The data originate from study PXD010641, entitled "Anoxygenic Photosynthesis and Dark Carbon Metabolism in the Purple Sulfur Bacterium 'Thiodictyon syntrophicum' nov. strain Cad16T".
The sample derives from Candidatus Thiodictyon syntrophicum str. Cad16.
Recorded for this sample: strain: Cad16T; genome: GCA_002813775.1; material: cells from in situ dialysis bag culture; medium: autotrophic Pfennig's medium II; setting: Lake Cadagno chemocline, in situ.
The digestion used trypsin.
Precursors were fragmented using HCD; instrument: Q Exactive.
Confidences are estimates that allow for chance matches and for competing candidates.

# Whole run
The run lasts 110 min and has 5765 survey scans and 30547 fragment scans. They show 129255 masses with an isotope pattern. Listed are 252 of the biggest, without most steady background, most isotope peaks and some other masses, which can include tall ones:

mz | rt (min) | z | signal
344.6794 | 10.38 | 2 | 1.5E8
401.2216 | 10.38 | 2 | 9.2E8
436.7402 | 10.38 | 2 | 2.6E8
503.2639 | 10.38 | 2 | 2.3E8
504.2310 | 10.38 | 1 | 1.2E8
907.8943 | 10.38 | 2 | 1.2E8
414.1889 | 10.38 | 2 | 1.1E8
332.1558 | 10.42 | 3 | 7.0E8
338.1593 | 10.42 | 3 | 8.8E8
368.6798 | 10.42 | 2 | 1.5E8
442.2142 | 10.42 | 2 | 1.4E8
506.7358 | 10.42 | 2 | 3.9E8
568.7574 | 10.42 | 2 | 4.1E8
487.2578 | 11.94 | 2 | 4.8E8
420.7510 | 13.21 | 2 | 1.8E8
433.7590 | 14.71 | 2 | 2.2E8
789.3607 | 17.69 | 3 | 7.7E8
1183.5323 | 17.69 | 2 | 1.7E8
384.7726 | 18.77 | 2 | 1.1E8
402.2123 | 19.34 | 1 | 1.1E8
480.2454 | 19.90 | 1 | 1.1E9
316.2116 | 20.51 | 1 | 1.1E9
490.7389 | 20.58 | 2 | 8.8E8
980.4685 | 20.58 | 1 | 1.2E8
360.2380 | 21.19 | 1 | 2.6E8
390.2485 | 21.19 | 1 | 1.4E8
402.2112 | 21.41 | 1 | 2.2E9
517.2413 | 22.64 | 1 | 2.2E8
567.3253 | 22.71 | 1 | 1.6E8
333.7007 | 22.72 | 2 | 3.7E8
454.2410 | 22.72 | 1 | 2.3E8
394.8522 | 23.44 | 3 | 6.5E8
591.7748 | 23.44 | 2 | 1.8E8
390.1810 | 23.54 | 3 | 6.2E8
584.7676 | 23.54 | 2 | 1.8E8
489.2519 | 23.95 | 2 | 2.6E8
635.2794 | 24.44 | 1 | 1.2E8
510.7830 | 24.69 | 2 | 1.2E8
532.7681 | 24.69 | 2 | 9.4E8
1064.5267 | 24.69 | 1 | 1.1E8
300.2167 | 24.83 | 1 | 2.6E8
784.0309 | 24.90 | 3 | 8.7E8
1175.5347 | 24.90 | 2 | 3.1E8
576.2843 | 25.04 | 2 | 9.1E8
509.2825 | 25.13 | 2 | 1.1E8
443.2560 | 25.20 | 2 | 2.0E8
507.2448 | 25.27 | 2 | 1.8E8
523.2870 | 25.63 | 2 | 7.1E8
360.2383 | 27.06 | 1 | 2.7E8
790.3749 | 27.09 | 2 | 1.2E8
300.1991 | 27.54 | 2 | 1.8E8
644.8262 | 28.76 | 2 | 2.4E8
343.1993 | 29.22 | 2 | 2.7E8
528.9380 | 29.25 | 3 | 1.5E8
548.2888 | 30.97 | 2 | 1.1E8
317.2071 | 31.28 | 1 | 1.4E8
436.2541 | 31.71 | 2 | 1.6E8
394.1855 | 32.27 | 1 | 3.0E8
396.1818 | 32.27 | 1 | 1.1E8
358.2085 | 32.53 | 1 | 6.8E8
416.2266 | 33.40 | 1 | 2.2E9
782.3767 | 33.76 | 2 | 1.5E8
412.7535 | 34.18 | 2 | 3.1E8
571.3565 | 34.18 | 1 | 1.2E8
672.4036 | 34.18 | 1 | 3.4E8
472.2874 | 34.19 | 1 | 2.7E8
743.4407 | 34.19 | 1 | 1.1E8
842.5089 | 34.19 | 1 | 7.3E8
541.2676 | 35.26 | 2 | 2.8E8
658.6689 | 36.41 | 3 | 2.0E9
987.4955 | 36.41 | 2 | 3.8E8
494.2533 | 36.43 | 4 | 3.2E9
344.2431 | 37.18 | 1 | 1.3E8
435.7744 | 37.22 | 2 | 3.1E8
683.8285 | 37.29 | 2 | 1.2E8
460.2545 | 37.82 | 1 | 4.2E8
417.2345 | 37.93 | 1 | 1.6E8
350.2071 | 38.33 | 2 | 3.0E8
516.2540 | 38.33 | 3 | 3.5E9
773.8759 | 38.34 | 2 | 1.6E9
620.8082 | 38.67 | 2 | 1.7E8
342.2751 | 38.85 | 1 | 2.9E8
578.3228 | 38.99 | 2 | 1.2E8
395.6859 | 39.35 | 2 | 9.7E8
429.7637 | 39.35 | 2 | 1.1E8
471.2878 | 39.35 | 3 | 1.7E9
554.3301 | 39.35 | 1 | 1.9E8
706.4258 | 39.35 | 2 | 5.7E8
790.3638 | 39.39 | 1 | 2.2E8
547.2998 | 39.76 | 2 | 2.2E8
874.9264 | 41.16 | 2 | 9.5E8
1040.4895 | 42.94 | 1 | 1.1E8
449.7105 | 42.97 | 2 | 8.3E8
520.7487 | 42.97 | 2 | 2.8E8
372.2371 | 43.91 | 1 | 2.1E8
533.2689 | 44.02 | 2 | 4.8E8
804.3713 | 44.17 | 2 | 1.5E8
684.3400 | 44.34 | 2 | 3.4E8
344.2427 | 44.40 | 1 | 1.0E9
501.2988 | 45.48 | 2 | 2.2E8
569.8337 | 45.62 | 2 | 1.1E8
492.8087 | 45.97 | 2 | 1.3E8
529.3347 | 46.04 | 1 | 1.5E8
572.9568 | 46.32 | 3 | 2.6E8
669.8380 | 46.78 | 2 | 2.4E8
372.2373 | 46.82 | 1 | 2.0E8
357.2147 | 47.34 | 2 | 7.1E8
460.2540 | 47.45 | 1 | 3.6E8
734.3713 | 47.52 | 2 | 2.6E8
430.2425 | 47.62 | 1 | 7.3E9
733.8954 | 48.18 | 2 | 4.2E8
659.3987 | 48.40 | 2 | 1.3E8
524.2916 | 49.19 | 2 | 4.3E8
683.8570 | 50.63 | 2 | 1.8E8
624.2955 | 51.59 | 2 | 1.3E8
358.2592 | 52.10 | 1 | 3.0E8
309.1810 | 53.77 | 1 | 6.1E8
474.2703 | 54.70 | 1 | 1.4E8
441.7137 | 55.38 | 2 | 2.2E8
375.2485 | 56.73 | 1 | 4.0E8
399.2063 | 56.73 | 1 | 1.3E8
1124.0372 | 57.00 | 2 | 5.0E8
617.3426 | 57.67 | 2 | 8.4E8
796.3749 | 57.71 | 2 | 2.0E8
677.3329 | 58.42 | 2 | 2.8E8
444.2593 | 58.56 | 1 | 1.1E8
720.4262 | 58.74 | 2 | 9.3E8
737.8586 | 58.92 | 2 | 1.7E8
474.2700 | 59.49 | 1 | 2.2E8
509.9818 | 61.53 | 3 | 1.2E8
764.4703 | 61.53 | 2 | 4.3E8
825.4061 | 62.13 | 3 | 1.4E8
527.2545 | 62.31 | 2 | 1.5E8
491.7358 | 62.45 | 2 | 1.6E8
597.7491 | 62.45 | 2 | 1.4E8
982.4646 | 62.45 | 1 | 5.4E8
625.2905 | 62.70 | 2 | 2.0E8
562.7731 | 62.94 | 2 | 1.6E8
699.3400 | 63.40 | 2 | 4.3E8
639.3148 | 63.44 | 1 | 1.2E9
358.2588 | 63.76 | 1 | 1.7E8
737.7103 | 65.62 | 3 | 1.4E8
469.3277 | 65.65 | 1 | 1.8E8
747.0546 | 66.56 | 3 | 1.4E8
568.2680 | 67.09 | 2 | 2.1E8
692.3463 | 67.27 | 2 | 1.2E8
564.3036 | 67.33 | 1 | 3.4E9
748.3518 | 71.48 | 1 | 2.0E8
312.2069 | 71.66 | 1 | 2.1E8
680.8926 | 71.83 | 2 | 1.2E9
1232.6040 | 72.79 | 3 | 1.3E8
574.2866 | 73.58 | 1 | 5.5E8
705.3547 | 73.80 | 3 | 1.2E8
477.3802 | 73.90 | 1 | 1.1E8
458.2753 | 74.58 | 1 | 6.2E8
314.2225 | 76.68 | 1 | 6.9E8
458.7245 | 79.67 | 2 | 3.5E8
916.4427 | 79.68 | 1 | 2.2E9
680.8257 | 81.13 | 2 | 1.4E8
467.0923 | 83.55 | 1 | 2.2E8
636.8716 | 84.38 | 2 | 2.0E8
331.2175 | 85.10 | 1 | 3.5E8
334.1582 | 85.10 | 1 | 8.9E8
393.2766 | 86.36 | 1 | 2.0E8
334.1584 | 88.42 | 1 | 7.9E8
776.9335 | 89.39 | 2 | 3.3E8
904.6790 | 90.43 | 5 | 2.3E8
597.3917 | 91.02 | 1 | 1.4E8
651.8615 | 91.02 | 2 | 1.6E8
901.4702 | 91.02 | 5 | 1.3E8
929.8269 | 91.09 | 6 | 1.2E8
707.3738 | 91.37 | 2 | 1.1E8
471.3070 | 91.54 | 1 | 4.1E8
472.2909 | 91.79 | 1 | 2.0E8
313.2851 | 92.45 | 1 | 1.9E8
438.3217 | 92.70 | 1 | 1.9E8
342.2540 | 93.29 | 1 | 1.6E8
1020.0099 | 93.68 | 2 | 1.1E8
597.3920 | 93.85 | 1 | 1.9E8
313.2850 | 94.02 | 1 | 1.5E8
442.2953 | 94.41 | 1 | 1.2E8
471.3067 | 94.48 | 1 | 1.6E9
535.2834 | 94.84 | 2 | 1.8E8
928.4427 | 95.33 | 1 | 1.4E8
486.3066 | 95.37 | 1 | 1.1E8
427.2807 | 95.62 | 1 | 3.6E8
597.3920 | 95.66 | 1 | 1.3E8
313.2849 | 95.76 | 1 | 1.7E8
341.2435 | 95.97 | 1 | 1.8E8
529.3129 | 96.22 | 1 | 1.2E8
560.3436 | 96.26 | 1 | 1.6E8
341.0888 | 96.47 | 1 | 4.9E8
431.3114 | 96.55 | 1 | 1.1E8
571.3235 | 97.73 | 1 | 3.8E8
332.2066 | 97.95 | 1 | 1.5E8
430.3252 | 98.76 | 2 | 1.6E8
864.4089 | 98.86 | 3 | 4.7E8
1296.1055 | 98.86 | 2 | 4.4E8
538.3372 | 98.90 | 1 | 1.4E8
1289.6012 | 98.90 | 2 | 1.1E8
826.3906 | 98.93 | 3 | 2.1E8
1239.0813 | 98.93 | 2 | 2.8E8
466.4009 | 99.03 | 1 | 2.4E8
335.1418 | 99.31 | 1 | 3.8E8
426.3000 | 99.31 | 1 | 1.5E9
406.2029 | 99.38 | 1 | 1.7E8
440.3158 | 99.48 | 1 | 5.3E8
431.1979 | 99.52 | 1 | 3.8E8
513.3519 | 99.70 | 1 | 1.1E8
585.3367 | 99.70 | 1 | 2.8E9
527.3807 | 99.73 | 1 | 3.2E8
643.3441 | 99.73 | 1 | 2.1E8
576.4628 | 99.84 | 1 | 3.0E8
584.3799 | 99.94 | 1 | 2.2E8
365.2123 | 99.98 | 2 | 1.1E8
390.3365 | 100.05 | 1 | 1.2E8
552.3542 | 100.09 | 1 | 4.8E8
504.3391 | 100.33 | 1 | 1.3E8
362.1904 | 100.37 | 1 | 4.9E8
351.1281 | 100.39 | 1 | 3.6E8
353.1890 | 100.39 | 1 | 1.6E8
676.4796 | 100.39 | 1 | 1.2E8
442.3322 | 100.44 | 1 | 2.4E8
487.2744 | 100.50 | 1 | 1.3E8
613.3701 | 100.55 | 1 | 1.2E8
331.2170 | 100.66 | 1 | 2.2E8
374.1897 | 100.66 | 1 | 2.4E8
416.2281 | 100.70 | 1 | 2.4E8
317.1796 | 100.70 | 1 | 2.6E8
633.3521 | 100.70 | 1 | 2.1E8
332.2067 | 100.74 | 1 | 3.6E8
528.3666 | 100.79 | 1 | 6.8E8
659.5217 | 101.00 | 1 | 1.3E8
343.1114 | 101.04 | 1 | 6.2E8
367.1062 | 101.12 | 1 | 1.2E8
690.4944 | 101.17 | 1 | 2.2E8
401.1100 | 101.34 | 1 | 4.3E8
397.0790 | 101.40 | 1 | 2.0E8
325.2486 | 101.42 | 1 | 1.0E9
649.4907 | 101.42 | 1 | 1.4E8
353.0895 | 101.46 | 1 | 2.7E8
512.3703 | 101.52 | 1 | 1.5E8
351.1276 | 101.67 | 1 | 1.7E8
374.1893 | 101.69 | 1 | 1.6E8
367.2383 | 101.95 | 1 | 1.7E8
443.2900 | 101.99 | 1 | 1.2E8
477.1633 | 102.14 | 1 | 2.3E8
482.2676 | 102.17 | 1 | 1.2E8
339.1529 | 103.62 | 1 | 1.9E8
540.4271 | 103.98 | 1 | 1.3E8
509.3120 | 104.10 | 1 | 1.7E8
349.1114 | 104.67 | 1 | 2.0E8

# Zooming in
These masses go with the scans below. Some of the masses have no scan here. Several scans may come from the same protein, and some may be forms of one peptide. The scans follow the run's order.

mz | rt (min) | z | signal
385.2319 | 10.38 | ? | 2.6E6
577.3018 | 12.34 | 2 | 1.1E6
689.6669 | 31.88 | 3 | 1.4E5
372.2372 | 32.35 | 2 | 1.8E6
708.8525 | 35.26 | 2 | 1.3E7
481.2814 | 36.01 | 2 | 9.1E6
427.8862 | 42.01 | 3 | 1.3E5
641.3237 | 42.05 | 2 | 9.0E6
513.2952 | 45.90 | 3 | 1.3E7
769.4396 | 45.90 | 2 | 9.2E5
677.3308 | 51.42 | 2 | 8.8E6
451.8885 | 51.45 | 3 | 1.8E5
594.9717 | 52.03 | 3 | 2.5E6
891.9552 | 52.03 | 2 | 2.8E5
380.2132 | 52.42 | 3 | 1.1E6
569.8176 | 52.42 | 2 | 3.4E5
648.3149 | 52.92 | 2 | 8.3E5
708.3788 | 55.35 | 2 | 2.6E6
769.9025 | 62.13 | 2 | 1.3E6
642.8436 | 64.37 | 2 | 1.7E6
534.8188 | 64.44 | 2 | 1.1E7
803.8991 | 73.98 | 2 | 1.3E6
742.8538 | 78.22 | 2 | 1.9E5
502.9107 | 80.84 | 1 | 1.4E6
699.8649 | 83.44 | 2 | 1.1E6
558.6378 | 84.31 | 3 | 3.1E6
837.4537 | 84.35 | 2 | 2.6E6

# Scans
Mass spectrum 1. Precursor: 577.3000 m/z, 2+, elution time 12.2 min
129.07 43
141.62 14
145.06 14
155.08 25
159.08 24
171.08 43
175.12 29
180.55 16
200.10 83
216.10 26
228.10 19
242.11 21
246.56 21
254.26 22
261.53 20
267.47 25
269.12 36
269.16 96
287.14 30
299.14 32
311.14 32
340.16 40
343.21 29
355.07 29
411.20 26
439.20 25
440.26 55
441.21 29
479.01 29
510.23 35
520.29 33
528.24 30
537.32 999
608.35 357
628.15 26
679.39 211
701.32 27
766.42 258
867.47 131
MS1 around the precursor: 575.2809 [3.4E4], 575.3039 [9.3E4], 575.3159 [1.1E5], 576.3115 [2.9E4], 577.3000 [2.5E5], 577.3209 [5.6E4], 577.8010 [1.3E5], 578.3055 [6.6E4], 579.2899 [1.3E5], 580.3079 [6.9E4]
Matches:
* GAASTSAAPPPAR (99%)
Source protein: Uncharacterized protein (THSYN_15285, A0A2K8U9B1, Candidatus Thiodictyon)
Explained peaks: 537.32 [y5+], 608.35 [y6+], 766.42 [y8+], 679.39 [y7+], 867.47 [y9+], 200.10 [b3+], 440.26 [y4+], 129.07 [b2+], 269.12 [b4-H2O+], 520.29 [y5-NH3+], 528.24 [b7-H2O+], 287.14 [b4+], 175.12 [y1+], 343.21 [y3+], 159.08 [int. AS]

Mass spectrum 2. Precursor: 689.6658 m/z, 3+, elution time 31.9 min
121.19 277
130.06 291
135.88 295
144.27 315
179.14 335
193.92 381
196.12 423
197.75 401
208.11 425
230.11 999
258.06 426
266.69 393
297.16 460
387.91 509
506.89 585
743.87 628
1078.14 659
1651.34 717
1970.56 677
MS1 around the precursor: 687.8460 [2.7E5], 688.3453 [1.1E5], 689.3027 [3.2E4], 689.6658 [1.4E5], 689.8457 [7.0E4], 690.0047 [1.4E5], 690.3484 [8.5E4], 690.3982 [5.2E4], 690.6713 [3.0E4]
Matches: no confident match

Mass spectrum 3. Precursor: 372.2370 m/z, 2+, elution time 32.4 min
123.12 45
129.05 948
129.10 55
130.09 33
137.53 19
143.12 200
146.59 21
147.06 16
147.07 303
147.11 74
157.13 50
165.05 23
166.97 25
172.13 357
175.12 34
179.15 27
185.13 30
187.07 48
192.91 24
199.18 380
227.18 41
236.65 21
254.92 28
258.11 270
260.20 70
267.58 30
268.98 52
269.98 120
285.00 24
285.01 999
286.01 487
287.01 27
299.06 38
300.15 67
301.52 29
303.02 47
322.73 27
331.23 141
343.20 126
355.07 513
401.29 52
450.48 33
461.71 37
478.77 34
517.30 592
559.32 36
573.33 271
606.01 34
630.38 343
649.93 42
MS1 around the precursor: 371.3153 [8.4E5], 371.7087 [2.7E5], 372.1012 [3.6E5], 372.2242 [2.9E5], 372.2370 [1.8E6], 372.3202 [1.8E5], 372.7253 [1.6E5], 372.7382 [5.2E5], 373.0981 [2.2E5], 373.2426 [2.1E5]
Matches:
* ILADAIK (85%)
* LLADALK (10%)
Mass alone cannot separate the I and L versions.
Source protein: Uncharacterized protein (THSYN_03095, A0A2K8U389, Candidatus Thiodictyon)
Explained peaks for the leading candidate: 517.30 [y5+], 199.18 [a2+], 630.38 [y6+], 258.11 [int. ADA], 331.23 [y3+], 147.11 [y1+], 260.20 [y2+], 300.15 [int. LAD], 129.10 [y1-H2O+], 227.18 [b2+], 130.09 [y1-NH3+]

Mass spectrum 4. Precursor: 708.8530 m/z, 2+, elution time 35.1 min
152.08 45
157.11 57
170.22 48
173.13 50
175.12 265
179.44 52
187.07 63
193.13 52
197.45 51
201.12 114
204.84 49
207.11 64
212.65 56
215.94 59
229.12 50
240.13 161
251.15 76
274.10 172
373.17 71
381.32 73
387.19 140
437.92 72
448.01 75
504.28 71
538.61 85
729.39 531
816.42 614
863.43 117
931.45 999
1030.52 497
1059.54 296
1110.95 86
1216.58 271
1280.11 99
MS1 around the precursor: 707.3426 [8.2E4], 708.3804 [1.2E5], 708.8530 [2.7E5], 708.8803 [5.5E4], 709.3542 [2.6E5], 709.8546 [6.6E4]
Matches:
* LSGEVDSPQSIER (99%)
Source protein: BON domain-containing protein (THSYN_18610, A0A2K8UCG9, Candidatus Thiodictyon)
Explained peaks: 931.45 [y8+], 816.42 [y7+], 729.39 [y6+], 1030.52 [y9+], 1216.58 [y11+], 175.12 [y1+], 274.10 [int. SGE], 240.13 [b3-H2O+], 387.19 [b4+], 201.12 [b2+], 504.28 [y4+], 373.17 [int. SGEV], 187.07 [int. GE], 157.11 [y1-H2O+], 173.13 [a2+], 229.12 [int. EV]

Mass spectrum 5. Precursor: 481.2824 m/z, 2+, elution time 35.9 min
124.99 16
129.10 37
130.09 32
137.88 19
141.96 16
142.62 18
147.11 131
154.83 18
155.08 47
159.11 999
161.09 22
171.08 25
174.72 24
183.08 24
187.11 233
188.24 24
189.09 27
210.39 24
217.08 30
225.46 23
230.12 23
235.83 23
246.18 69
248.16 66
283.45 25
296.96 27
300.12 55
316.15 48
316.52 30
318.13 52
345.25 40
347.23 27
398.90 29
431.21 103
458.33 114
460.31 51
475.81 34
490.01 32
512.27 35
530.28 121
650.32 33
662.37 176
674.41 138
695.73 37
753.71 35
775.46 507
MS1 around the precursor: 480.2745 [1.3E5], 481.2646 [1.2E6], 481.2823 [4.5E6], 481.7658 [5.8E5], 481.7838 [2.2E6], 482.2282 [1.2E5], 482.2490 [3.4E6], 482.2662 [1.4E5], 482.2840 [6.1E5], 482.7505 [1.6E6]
Matches:
* SVTSELVVK (99%)
Source protein: BON domain-containing protein (THSYN_18610, A0A2K8UCG9, Candidatus Thiodictyon)
Explained peaks: 159.11 [a2+], 775.46 [y7+], 187.11 [b2+], 674.41 [y6+], 147.11 [y1+], 458.33 [y4+], 431.21 [int. TSEL], 246.18 [y2+], 300.12 [int. TSE-H2O], 318.13 [int. TSE], 345.25 [y3+], 129.10 [y1-H2O+], 130.09 [y1-NH3+], 217.08 [int. SE], 189.09 [int. TS], 171.08 [int. TS-H2O], 161.09 [int. TS-CO]

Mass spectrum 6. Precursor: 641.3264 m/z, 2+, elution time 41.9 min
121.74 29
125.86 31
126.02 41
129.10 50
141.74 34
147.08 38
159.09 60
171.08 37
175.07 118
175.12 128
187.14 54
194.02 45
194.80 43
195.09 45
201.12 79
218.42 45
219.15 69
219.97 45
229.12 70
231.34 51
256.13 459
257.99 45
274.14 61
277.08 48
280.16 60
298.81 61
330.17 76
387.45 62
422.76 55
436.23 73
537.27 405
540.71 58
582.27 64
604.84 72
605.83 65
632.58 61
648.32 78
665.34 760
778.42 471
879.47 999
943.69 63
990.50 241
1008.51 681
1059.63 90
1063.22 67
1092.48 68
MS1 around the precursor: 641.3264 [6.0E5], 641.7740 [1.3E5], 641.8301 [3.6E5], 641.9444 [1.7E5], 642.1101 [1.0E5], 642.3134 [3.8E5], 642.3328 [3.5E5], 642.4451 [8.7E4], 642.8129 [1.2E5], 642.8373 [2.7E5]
Matches:
* SSVETLQTNFR (99%)
Source protein: Uncharacterized protein (THSYN_15285, A0A2K8U9B1, Candidatus Thiodictyon)
Explained peaks: 879.47 [y7+], 665.34 [y5+], 1008.51 [y8+], 778.42 [y6+], 256.13 [b3-H2O+], 537.27 [y4+], 990.50 [y8-H2O+], 175.12 [y1+], 175.07 [b2+], 201.12 [int. VE-CO], 330.17 [int. VET], 436.23 [y3+], 229.12 [int. VE], 274.14 [b3+], 147.08 [a2+]

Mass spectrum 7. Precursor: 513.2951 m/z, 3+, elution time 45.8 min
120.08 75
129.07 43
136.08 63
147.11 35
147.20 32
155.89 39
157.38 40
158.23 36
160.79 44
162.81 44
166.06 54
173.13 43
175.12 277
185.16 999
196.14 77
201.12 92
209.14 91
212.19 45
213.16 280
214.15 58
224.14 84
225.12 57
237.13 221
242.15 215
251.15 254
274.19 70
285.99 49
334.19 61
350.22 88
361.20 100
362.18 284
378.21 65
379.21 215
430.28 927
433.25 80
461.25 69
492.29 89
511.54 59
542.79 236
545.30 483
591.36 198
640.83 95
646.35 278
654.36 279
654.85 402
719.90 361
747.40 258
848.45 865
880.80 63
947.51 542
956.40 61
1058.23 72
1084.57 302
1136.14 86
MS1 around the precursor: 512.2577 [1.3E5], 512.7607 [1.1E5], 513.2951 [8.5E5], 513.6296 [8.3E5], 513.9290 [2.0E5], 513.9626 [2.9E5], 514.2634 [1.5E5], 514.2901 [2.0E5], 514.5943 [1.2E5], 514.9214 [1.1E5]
Matches:
* VLQIHVTTTDGVVR (99%)
Source protein: BON domain-containing protein (THSYN_18610, A0A2K8UCG9, Candidatus Thiodictyon)
Explained peaks: 185.16 [a2+], 430.28 [y4+], 848.45 [y8+], 947.51 [y9+], 545.30 [y5+], 654.85 [y12-NH3++], 719.90 [y13++], 1084.57 [y10+], 213.16 [b2+], 654.36 [y12-H2O++], 646.35 [y6+], 175.12 [y1+], 747.40 [y7+], 251.15 [int. IH], 542.79 [y10++], 237.13 [int. HV], 379.21 [int. QIH], 242.15 [int. LQ], 591.36 [b5+], 201.12 [int. VT], 209.14 [int. HV-CO], 492.29 [int. LQIH], 350.22 [int. IHV], 274.19 [y2+], 214.15 [int. LQ-CO], 173.13 [int. VT-CO]

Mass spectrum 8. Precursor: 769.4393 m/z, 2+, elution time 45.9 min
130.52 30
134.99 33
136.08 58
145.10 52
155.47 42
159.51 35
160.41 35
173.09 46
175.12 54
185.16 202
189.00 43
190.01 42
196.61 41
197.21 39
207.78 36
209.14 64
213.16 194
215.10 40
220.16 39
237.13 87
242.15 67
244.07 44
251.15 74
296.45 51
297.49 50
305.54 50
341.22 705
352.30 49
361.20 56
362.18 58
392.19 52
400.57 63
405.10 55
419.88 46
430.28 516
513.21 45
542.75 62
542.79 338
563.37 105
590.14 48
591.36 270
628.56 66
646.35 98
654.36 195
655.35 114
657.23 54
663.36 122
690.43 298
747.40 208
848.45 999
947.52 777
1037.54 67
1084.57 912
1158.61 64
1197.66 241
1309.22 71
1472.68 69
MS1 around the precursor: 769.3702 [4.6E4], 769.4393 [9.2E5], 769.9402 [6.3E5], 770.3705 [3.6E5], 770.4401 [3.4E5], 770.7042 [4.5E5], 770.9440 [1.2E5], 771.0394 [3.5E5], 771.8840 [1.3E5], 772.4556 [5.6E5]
The same neutral mass as scan 7, in a different charge state and at about the same time. Shared peaks include scan 7's y1+, y4+, y6+, y7+, y8+, y9+, y10+ and y10++.
Matches:
* VLQIHVTTTDGVVR (99%)
Source protein: BON domain-containing protein (THSYN_18610, A0A2K8UCG9, Candidatus Thiodictyon)
Explained peaks: 848.45 [y8+], 1084.57 [y10+], 947.52 [y9+], 341.22 [b3+], 430.28 [y4+], 542.79 [y10++], 690.43 [b6+], 591.36 [b5+], 1197.66 [y11+], 747.40 [y7+], 185.16 [a2+], 654.36 [y12-H2O++], 213.16 [b2+], 663.36 [y12++], 563.37 [a5+], 646.35 [y6+], 237.13 [int. HV], 251.15 [int. IH], 242.15 [int. LQ], 209.14 [int. HV-CO], 175.12 [y1+]

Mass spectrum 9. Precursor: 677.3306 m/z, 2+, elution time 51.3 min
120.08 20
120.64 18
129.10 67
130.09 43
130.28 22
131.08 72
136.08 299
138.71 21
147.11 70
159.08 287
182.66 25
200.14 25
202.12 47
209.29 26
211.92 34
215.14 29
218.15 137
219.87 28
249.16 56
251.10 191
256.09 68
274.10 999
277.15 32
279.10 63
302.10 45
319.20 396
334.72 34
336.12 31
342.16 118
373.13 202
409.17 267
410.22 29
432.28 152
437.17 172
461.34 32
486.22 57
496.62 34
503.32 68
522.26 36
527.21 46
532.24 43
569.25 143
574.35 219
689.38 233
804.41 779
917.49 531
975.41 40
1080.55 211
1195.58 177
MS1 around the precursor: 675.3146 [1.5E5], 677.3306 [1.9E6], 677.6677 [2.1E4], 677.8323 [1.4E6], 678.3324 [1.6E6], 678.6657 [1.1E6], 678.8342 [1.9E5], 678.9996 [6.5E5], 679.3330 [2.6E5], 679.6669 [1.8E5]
Matches:
* TGDYLDDAAITAK (99%)
Source protein: BON domain-containing protein (THSYN_18610, A0A2K8UCG9, Candidatus Thiodictyon)
Explained peaks: 274.10 [b3+], 804.41 [y8+], 917.49 [y9+], 319.20 [y3+], 136.08 [imm Y], 159.08 [b2+], 409.17 [a4+], 689.38 [y7+], 574.35 [y6+], 1080.55 [y10+], 373.13 [int. DDAA], 251.10 [int. DY-CO], 1195.58 [y11+], 437.17 [b4+], 432.28 [y4+], 218.15 [y2+], 131.08 [a2+], 147.11 [y1+], 256.09 [b3-H2O+], 503.32 [y5+], 129.10 [y1-H2O+], 279.10 [int. DY], 249.16 [int. YL-CO], 302.10 [int. DDA], 130.09 [y1-NH3+], 532.24 [b5-H2O+], 277.15 [int. YL], 336.12 [int. GDY], 215.14 [int. IT], 200.14 [y2-H2O+]

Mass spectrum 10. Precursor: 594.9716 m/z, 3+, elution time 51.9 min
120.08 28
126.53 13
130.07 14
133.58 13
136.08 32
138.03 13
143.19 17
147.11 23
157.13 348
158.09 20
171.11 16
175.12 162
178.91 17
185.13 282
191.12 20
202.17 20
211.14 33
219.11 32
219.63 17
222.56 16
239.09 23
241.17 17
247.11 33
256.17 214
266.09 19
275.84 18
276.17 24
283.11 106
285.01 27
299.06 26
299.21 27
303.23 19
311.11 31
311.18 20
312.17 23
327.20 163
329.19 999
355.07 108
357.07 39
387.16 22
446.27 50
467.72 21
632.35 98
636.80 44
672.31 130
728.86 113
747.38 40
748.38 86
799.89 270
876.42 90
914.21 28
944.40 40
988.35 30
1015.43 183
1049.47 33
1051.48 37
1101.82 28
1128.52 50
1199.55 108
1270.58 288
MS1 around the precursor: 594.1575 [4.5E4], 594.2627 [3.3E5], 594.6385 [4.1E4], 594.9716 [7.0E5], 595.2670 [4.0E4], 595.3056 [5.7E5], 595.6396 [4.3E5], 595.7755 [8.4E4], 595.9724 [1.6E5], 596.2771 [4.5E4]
Matches:
* ALAAIALAEEDRDDPGR (90%)
Source protein: MBL fold metallo-hydrolase (THSYN_26475, A0A2K8UG80, Candidatus Thiodictyon)
Explained peaks: 329.19 [y3+], 157.13 [a2+], 185.13 [b2+], 799.89 [y15++], 256.17 [b3+], 327.20 [b4+], 175.12 [y1+], 672.31 [y12++], 728.86 [y13++], 636.80 [y11++], 299.21 [a4+], 312.17 [y3-NH3+], 387.16 [int. DRD], 158.09 [y1-NH3+], 311.18 [y3-H2O+]
Further peaks fit a co-eluting peptide: M[+15.9949]YEDWGLTR [z=2] - 276.17 [y2+], 311.11 [b2+], 446.27 [y4+], 632.35 [y5+], 747.38 [y6+], 876.42 [y7+]

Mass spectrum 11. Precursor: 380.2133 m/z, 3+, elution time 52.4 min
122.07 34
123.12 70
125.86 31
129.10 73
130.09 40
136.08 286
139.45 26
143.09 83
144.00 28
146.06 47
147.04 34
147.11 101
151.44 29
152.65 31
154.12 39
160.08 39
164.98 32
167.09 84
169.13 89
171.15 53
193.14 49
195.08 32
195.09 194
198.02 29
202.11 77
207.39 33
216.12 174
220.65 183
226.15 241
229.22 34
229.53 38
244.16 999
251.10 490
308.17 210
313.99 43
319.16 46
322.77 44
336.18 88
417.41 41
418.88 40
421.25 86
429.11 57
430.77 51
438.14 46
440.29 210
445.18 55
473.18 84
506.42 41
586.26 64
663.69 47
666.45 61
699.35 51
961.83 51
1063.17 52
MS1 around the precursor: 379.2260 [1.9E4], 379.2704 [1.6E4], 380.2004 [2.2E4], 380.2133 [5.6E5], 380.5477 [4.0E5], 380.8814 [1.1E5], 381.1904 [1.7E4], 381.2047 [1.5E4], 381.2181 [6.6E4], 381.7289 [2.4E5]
Matches:
* DYGHLLPVPK (99%)
Source protein: MBL fold metallo-hydrolase (THSYN_26475, A0A2K8UG80, Candidatus Thiodictyon)
Explained peaks: 244.16 [y2+], 251.10 [a2+], 136.08 [imm Y], 226.15 [y2-H2O+], 440.29 [y4+], 308.17 [int. GHL], 195.09 [int. GH], 220.65 [y4++], 147.11 [y1+], 421.25 [int. GHLL], 167.09 [int. GH-CO], 473.18 [b4+], 129.10 [y1-H2O+], 586.26 [b5+], 666.45 [y6+], 445.18 [a4+], 430.77 [y8++], 699.35 [b6+], 130.09 [y1-NH3+]

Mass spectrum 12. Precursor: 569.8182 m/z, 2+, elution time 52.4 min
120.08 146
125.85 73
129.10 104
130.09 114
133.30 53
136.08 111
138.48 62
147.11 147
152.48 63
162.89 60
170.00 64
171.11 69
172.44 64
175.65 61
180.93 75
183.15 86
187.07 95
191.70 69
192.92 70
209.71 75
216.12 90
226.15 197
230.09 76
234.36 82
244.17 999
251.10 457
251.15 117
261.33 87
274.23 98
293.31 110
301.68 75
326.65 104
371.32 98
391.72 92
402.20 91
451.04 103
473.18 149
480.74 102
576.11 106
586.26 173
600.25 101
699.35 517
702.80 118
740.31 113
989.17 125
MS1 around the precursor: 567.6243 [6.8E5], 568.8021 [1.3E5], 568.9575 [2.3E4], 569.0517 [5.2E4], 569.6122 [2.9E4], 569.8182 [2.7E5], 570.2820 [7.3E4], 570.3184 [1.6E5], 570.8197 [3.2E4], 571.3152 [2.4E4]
Same neutral mass as scan 11, in a different charge state and at about the same time. The peaks in common include that scan's b4+, b5+, b6+, y1+ and y2+.
Matches:
* DYGHLLPVPK (99%)
Source protein: MBL fold metallo-hydrolase (THSYN_26475, A0A2K8UG80, Candidatus Thiodictyon)
Explained peaks: 244.17 [y2+], 699.35 [b6+], 251.10 [a2+], 226.15 [y2-H2O+], 586.26 [b5+], 473.18 [b4+], 147.11 [y1+], 251.15 [int. HL], 130.09 [y1-NH3+], 136.08 [imm Y], 129.10 [y1-H2O+]

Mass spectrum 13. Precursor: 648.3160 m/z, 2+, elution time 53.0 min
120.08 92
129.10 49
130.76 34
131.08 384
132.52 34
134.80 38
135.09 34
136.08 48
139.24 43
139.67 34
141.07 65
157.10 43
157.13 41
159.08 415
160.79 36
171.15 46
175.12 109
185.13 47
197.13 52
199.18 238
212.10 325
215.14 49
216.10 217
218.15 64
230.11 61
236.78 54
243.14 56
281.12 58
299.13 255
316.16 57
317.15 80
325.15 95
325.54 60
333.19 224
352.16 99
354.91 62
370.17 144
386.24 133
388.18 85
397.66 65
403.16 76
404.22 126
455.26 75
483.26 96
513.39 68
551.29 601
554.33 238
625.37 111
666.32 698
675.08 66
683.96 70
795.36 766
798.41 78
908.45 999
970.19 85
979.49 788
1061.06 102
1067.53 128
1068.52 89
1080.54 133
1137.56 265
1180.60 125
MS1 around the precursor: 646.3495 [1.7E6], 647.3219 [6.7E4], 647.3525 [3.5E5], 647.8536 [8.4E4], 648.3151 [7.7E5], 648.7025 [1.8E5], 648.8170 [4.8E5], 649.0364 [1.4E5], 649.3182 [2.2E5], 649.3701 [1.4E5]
Matches:
* SAGTALEDFASAR (99%)
Source protein: Uncharacterized protein (THSYN_03095, A0A2K8U389, Candidatus Thiodictyon)
Explained peaks: 908.45 [y8+], 979.49 [y9+], 795.36 [y7+], 666.32 [y6+], 551.29 [y5+], 159.08 [b2+], 131.08 [a2+], 212.10 [int. AGT-H2O], 1137.56 [y11+], 299.13 [b4-H2O+], 333.19 [y3+], 216.10 [b3+], 370.17 [b5-H2O+], 1080.54 [y10+], 404.22 [y4+], 175.12 [y1+], 483.26 [b6-H2O+], 325.15 [y6-NH3++], 120.08 [imm F], 388.18 [b5+], 317.15 [b4+], 141.07 [b2-H2O+], 230.11 [int. AGT], 316.16 [y3-NH3+], 243.14 [int. LE], 215.14 [int. LE-CO], 185.13 [int. AL], 157.13 [int. AL-CO]

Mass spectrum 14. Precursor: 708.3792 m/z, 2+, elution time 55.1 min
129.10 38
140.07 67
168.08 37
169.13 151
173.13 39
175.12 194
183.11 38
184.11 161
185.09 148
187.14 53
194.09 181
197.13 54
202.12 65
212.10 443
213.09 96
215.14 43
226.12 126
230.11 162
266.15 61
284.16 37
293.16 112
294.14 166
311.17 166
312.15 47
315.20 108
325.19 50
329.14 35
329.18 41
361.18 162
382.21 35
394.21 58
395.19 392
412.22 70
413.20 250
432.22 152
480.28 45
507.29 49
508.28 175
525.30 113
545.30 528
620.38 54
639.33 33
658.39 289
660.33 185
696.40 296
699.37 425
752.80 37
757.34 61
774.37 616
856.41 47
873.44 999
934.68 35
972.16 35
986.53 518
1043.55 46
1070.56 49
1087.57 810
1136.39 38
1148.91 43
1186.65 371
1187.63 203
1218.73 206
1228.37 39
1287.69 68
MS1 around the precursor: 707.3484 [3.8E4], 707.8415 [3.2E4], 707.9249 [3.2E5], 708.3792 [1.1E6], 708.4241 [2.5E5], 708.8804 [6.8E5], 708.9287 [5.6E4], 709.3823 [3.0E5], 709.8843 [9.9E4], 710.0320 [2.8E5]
Matches:
* QTVTLVNDLAGER (99%)
Source protein: Uncharacterized protein (THSYN_15285, A0A2K8U9B1, Candidatus Thiodictyon)
Explained peaks: 873.44 [y8+], 1087.57 [y10+], 774.37 [y7+], 545.30 [y5+], 986.53 [y9+], 212.10 [b2-H2O+], 699.37 [precursor-H2O++], 1186.65 [y11+], 413.20 [b4-NH3+], 175.12 [y1+], 660.33 [y6+], 311.17 [b3-H2O+], 230.11 [b2+], 361.18 [y3+], 432.22 [y4+], 525.30 [b5-H2O+], 213.09 [b2-NH3+], 412.22 [b4-H2O+], 1287.69 [y12+], 202.12 [a2+], 757.34 [y7-NH3+], 187.14 [int. TL-CO], 312.15 [b3-NH3+], 856.41 [y8-NH3+], 215.14 [int. TL], 329.18 [b3+], 329.14 [int. VND]
Further peaks fit a co-eluting peptide: VPPGAVVVPGNLPAK [z=2] - 197.13 [b2+], 315.20 [y3+], 620.38 [b7+], 696.40 [y7+], 1218.73 [y13+]

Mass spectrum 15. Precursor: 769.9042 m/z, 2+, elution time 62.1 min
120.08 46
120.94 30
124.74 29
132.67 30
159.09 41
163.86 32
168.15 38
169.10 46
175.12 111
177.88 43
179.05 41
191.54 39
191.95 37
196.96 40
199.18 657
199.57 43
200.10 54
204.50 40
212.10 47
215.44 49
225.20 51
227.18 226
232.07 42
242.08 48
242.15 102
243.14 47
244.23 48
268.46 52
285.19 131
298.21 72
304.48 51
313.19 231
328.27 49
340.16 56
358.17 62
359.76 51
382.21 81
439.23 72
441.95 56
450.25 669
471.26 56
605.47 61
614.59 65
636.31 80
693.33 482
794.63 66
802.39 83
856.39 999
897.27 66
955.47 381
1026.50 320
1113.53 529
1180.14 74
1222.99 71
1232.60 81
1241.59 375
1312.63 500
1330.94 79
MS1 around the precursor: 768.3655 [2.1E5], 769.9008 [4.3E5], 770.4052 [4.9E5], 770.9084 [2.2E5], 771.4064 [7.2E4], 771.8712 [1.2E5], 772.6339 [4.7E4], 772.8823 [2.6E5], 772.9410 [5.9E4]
Matches:
* LIAGASAVYGADGFAR (99%)
Source protein: MBL fold metallo-hydrolase (THSYN_26475, A0A2K8UG80, Candidatus Thiodictyon)
Explained peaks: 856.39 [y8+], 450.25 [y4+], 199.18 [a2+], 1113.53 [y11+], 1312.63 [y14+], 693.33 [y7+], 955.47 [y9+], 1241.59 [y13+], 1026.50 [y10+], 313.19 [int. IAGA], 227.18 [b2+], 175.12 [y1+], 242.15 [int. IAG], 636.31 [y6+], 298.21 [b3+], 200.10 [int. AGA], 120.08 [imm F]

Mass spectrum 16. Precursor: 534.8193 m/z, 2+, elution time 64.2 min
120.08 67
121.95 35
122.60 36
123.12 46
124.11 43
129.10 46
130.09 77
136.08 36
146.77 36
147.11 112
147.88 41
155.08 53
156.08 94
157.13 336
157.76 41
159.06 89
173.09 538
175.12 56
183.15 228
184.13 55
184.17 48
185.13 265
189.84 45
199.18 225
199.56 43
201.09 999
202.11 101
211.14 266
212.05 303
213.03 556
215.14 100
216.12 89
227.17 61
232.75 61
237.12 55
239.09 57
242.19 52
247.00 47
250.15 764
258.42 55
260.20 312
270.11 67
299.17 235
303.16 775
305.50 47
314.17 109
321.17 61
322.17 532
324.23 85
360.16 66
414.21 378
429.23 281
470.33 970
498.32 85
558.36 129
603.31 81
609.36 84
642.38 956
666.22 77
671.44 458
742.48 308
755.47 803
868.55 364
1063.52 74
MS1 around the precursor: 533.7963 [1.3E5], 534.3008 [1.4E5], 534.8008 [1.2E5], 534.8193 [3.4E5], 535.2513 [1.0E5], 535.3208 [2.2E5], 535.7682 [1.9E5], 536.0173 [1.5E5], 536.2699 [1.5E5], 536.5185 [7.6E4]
Matches:
* AEILGDPLLK (99%)
Source protein: BON domain-containing protein (THSYN_18610, A0A2K8UCG9, Candidatus Thiodictyon)
Explained peaks: 201.09 [b2+], 470.33 [y4+], 642.38 [y6+], 755.47 [y7+], 173.09 [a2+], 868.55 [y8+], 260.20 [y2+], 147.11 [y1+], 314.17 [b3+], 324.23 [int. PLL], 130.09 [y1-NH3+], 270.11 [int. GDP], 242.19 [y2-H2O+], 129.10 [y1-H2O+]

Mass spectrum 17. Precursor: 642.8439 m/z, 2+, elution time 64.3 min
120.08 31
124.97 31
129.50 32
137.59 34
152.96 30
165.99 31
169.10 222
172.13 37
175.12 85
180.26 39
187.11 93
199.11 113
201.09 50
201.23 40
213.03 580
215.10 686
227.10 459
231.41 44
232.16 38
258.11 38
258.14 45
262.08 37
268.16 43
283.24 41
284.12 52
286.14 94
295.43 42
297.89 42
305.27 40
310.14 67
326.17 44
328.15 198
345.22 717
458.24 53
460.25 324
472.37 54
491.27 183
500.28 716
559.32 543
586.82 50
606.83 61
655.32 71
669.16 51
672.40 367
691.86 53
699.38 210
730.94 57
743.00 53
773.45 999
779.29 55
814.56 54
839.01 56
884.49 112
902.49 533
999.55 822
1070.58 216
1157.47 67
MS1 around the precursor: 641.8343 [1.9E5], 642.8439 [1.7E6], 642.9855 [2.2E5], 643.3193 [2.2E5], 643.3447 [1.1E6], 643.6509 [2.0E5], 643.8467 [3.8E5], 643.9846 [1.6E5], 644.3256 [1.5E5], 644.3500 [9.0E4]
Matches:
* VDAPETLVDGLR (99%)
Source protein: MBL fold metallo-hydrolase (THSYN_26475, A0A2K8UG80, Candidatus Thiodictyon)
Explained peaks: 773.45 [y7+], 999.55 [y9+], 345.22 [y3+], 500.28 [y9++], 215.10 [b2+], 559.32 [y5+], 902.49 [y8+], 227.10 [int. PE], 672.40 [y6+], 460.25 [y4+], 169.10 [int. AP], 1070.58 [y10+], 328.15 [int. PET], 491.27 [y9-H2O++], 199.11 [int. PE-CO], 884.49 [y8-H2O+], 286.14 [b3+], 187.11 [a2+], 175.12 [y1+], 655.32 [int. PETLVD], 310.14 [int. PET-H2O], 284.12 [int. DAP], 258.14 [a3+]

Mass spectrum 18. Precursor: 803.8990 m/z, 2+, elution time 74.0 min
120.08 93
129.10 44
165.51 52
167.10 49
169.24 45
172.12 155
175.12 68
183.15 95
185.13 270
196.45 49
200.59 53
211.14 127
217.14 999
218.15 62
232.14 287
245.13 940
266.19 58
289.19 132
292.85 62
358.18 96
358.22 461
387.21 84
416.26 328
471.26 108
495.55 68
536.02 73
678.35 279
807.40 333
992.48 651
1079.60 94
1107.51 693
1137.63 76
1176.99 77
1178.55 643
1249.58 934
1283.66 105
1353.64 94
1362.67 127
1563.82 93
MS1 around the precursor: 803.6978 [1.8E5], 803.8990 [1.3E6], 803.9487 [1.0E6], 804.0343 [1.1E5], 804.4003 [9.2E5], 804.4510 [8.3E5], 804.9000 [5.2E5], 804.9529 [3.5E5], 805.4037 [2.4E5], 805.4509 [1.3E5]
Matches:
* MIIAADGQEFDLAGR (99%)
Source protein: MBL fold metallo-hydrolase (THSYN_26475, A0A2K8UG80, Candidatus Thiodictyon)
Explained peaks: 217.14 [a2+], 245.13 [b2+], 1249.58 [y12+], 1107.51 [y10+], 992.48 [y9+], 1178.55 [y11+], 358.22 [b3+], 807.40 [y7+], 416.26 [y4+], 232.14 [y2+], 678.35 [y6+], 185.13 [int. IA], 1362.67 [y13+], 120.08 [imm F], 175.12 [y1+]

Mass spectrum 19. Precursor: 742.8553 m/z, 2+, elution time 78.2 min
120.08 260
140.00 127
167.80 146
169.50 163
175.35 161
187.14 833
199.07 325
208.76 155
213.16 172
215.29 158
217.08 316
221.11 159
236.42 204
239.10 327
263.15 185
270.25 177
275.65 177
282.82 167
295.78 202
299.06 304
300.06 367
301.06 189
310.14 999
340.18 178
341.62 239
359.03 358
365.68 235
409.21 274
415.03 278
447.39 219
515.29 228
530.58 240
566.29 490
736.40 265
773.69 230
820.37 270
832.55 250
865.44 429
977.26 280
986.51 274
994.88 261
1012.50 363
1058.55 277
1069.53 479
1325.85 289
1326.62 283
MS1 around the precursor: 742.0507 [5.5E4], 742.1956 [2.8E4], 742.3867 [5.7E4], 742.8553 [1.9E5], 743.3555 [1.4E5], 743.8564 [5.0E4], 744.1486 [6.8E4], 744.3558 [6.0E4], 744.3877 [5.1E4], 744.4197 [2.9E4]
Matches:
* DTAGAGFDAIFNSAK (90%)
Source protein: Alpha-amylase (THSYN_11610, A0A2K8U7K9, Candidatus Thiodictyon)
Explained peaks: 566.29 [y5+], 1069.53 [y10+], 865.44 [y8+], 1012.50 [y9+], 199.07 [b2-H2O+], 217.08 [b2+], 120.08 [imm F]

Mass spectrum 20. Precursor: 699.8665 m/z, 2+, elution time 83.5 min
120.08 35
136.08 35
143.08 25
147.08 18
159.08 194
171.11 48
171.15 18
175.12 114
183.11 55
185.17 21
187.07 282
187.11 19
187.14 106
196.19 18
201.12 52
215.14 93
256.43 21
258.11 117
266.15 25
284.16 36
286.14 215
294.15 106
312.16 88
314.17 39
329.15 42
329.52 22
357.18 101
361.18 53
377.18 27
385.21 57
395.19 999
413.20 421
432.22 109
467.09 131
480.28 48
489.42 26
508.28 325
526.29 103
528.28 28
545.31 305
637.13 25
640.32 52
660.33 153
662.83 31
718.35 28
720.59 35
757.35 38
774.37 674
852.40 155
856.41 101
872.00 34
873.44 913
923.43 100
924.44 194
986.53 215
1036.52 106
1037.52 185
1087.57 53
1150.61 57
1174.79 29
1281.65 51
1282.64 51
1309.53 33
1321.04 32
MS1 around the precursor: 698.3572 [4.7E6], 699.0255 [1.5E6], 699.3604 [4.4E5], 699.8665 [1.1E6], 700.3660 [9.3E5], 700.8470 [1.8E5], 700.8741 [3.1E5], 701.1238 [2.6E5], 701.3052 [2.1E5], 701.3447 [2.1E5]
Compared with scan 14, the neutral mass is about 17.03 Da lighter. Recurring here: that scan's y3+, y4+, y5+, y6+, y7+, y8+, y9+ and y10+. Shifted by that mass: that scan's b3+ to 312.16.
Matches:
* [-17.0265]-QTVTLVNDLAGER (99%)
Source protein: Uncharacterized protein (THSYN_15285, A0A2K8U9B1, Candidatus Thiodictyon)
Explained peaks: 395.19 [b4-H2O+], 873.44 [y8+], 774.37 [y7+], 413.20 [b4+], 508.28 [b5-H2O+], 545.31 [y5+], 187.07 [int. GE], 986.53 [y9+], 159.08 [int. GE-CO], 660.33 [y6+], 258.11 [int. AGE], 175.12 [y1+], 432.22 [y4+], 294.15 [b3-H2O+], 187.14 [int. TL-CO], 526.29 [b5+], 856.41 [y8-NH3+], 357.18 [int. DLAG], 215.14 [int. TL], 312.16 [b3+], 385.21 [a4+], 183.11 [int. TV-H2O], 361.18 [y3+], 1087.57 [y10+], 201.12 [int. TV], 329.15 [int. VND], 757.35 [y7-NH3+], 284.16 [a3+], 528.28 [y5-NH3+]

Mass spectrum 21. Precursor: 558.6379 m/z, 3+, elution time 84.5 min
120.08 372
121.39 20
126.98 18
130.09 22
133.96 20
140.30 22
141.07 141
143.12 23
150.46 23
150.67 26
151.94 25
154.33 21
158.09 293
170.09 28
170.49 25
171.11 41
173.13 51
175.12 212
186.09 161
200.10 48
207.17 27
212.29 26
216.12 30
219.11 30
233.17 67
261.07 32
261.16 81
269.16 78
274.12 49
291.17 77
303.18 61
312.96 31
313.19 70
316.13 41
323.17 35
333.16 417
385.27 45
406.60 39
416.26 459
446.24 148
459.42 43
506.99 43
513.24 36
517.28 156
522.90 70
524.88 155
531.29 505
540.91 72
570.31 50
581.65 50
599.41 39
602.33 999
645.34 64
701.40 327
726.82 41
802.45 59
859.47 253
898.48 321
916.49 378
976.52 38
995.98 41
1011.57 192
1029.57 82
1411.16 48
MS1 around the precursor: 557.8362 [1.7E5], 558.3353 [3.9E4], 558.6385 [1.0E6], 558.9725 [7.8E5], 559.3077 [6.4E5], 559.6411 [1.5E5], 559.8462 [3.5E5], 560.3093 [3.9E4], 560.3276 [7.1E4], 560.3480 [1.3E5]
Matches:
* NAFLAQLGGTVADLQR (99%)
Source protein: Uncharacterized protein (THSYN_15285, A0A2K8U9B1, Candidatus Thiodictyon)
Explained peaks: 602.33 [y5+], 531.29 [y4+], 416.26 [y3+], 333.16 [b3+], 916.49 [y9+], 120.08 [imm F], 701.40 [y6+], 898.48 [y9-H2O+], 158.09 [a2+], 859.47 [y8+], 175.12 [y1+], 1011.57 [y10-H2O+], 186.09 [b2+], 517.28 [b5+], 446.24 [b4+], 1029.57 [y10+], 261.16 [int. FL], 313.19 [int. LAQ], 233.17 [int. FL-CO], 645.34 [b6+], 303.18 [y2+], 802.45 [y7+], 570.31 [y11-H2O++], 200.10 [int. AQ], 316.13 [b3-NH3+], 171.11 [int. LG], 219.11 [int. AF], 143.12 [int. LG-CO]

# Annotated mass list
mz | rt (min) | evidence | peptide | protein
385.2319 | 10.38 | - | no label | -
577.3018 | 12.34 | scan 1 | GAASTSAAPPPAR | Uncharacterized protein (A0A2K8U9B1)
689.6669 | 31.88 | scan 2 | no label | -
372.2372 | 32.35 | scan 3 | ILADAIK | Uncharacterized protein (A0A2K8U389)
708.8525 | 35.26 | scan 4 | LSGEVDSPQSIER | BON domain-containing protein (A0A2K8UCG9)
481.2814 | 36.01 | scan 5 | SVTSELVVK | BON domain-containing protein (A0A2K8UCG9)
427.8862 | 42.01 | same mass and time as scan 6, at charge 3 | SSVETLQTNFR | Uncharacterized protein (A0A2K8U9B1)
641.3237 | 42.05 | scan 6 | SSVETLQTNFR | Uncharacterized protein (A0A2K8U9B1)
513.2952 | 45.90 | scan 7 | VLQIHVTTTDGVVR | BON domain-containing protein (A0A2K8UCG9)
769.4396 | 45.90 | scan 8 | VLQIHVTTTDGVVR | BON domain-containing protein (A0A2K8UCG9)
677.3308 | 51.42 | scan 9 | TGDYLDDAAITAK | BON domain-containing protein (A0A2K8UCG9)
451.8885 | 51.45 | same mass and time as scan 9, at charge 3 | TGDYLDDAAITAK | BON domain-containing protein (A0A2K8UCG9)
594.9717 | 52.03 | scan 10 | ALAAIALAEEDRDDPGR | MBL fold metallo-hydrolase (A0A2K8UG80)
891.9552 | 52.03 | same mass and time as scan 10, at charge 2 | ALAAIALAEEDRDDPGR | MBL fold metallo-hydrolase (A0A2K8UG80)
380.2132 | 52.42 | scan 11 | DYGHLLPVPK | MBL fold metallo-hydrolase (A0A2K8UG80)
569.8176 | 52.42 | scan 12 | DYGHLLPVPK | MBL fold metallo-hydrolase (A0A2K8UG80)
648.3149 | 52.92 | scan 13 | SAGTALEDFASAR | Uncharacterized protein (A0A2K8U389)
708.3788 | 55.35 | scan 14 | QTVTLVNDLAGER | Uncharacterized protein (A0A2K8U9B1)
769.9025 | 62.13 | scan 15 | LIAGASAVYGADGFAR | MBL fold metallo-hydrolase (A0A2K8UG80)
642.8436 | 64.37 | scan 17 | VDAPETLVDGLR | MBL fold metallo-hydrolase (A0A2K8UG80)
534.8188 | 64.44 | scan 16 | AEILGDPLLK | BON domain-containing protein (A0A2K8UCG9)
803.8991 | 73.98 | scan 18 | MIIAADGQEFDLAGR | MBL fold metallo-hydrolase (A0A2K8UG80)
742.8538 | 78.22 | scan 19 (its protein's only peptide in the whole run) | DTAGAGFDAIFNSAK | Alpha-amylase (A0A2K8U7K9) (rests on one peptide)
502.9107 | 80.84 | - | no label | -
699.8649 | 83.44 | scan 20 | [-17.0265]-QTVTLVNDLAGER | Uncharacterized protein (A0A2K8U9B1)
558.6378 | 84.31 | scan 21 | NAFLAQLGGTVADLQR | Uncharacterized protein (A0A2K8U9B1)
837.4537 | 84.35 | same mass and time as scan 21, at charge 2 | NAFLAQLGGTVADLQR | Uncharacterized protein (A0A2K8U9B1)

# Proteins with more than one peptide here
- Scans 1, 6, 14, 20 and 21: 4 peptides of Uncharacterized protein (THSYN_15285, A0A2K8U9B1, Candidatus Thiodictyon). These scans cover residues 46-56, 71-99 and 108-120 of its 151 residues.
- Scans 3 and 13: 2 peptides of Uncharacterized protein (THSYN_03095, A0A2K8U389, Candidatus Thiodictyon). These scans cover residues 12-24 and 190-196 of its 237 residues.
- Scans 4, 5, 7, 8, 9 and 16: 5 peptides of BON domain-containing protein (THSYN_18610, A0A2K8UCG9, Candidatus Thiodictyon). These scans cover residues 61-73, 76-112 and 125-133 of its 136 residues.
- Scans 10, 11, 12, 15, 17 and 18: 5 peptides of MBL fold metallo-hydrolase (THSYN_26475, A0A2K8UG80, Candidatus Thiodictyon). These scans cover residues 109-134, 137-151, 234-245 and 250-266 of its 326 residues.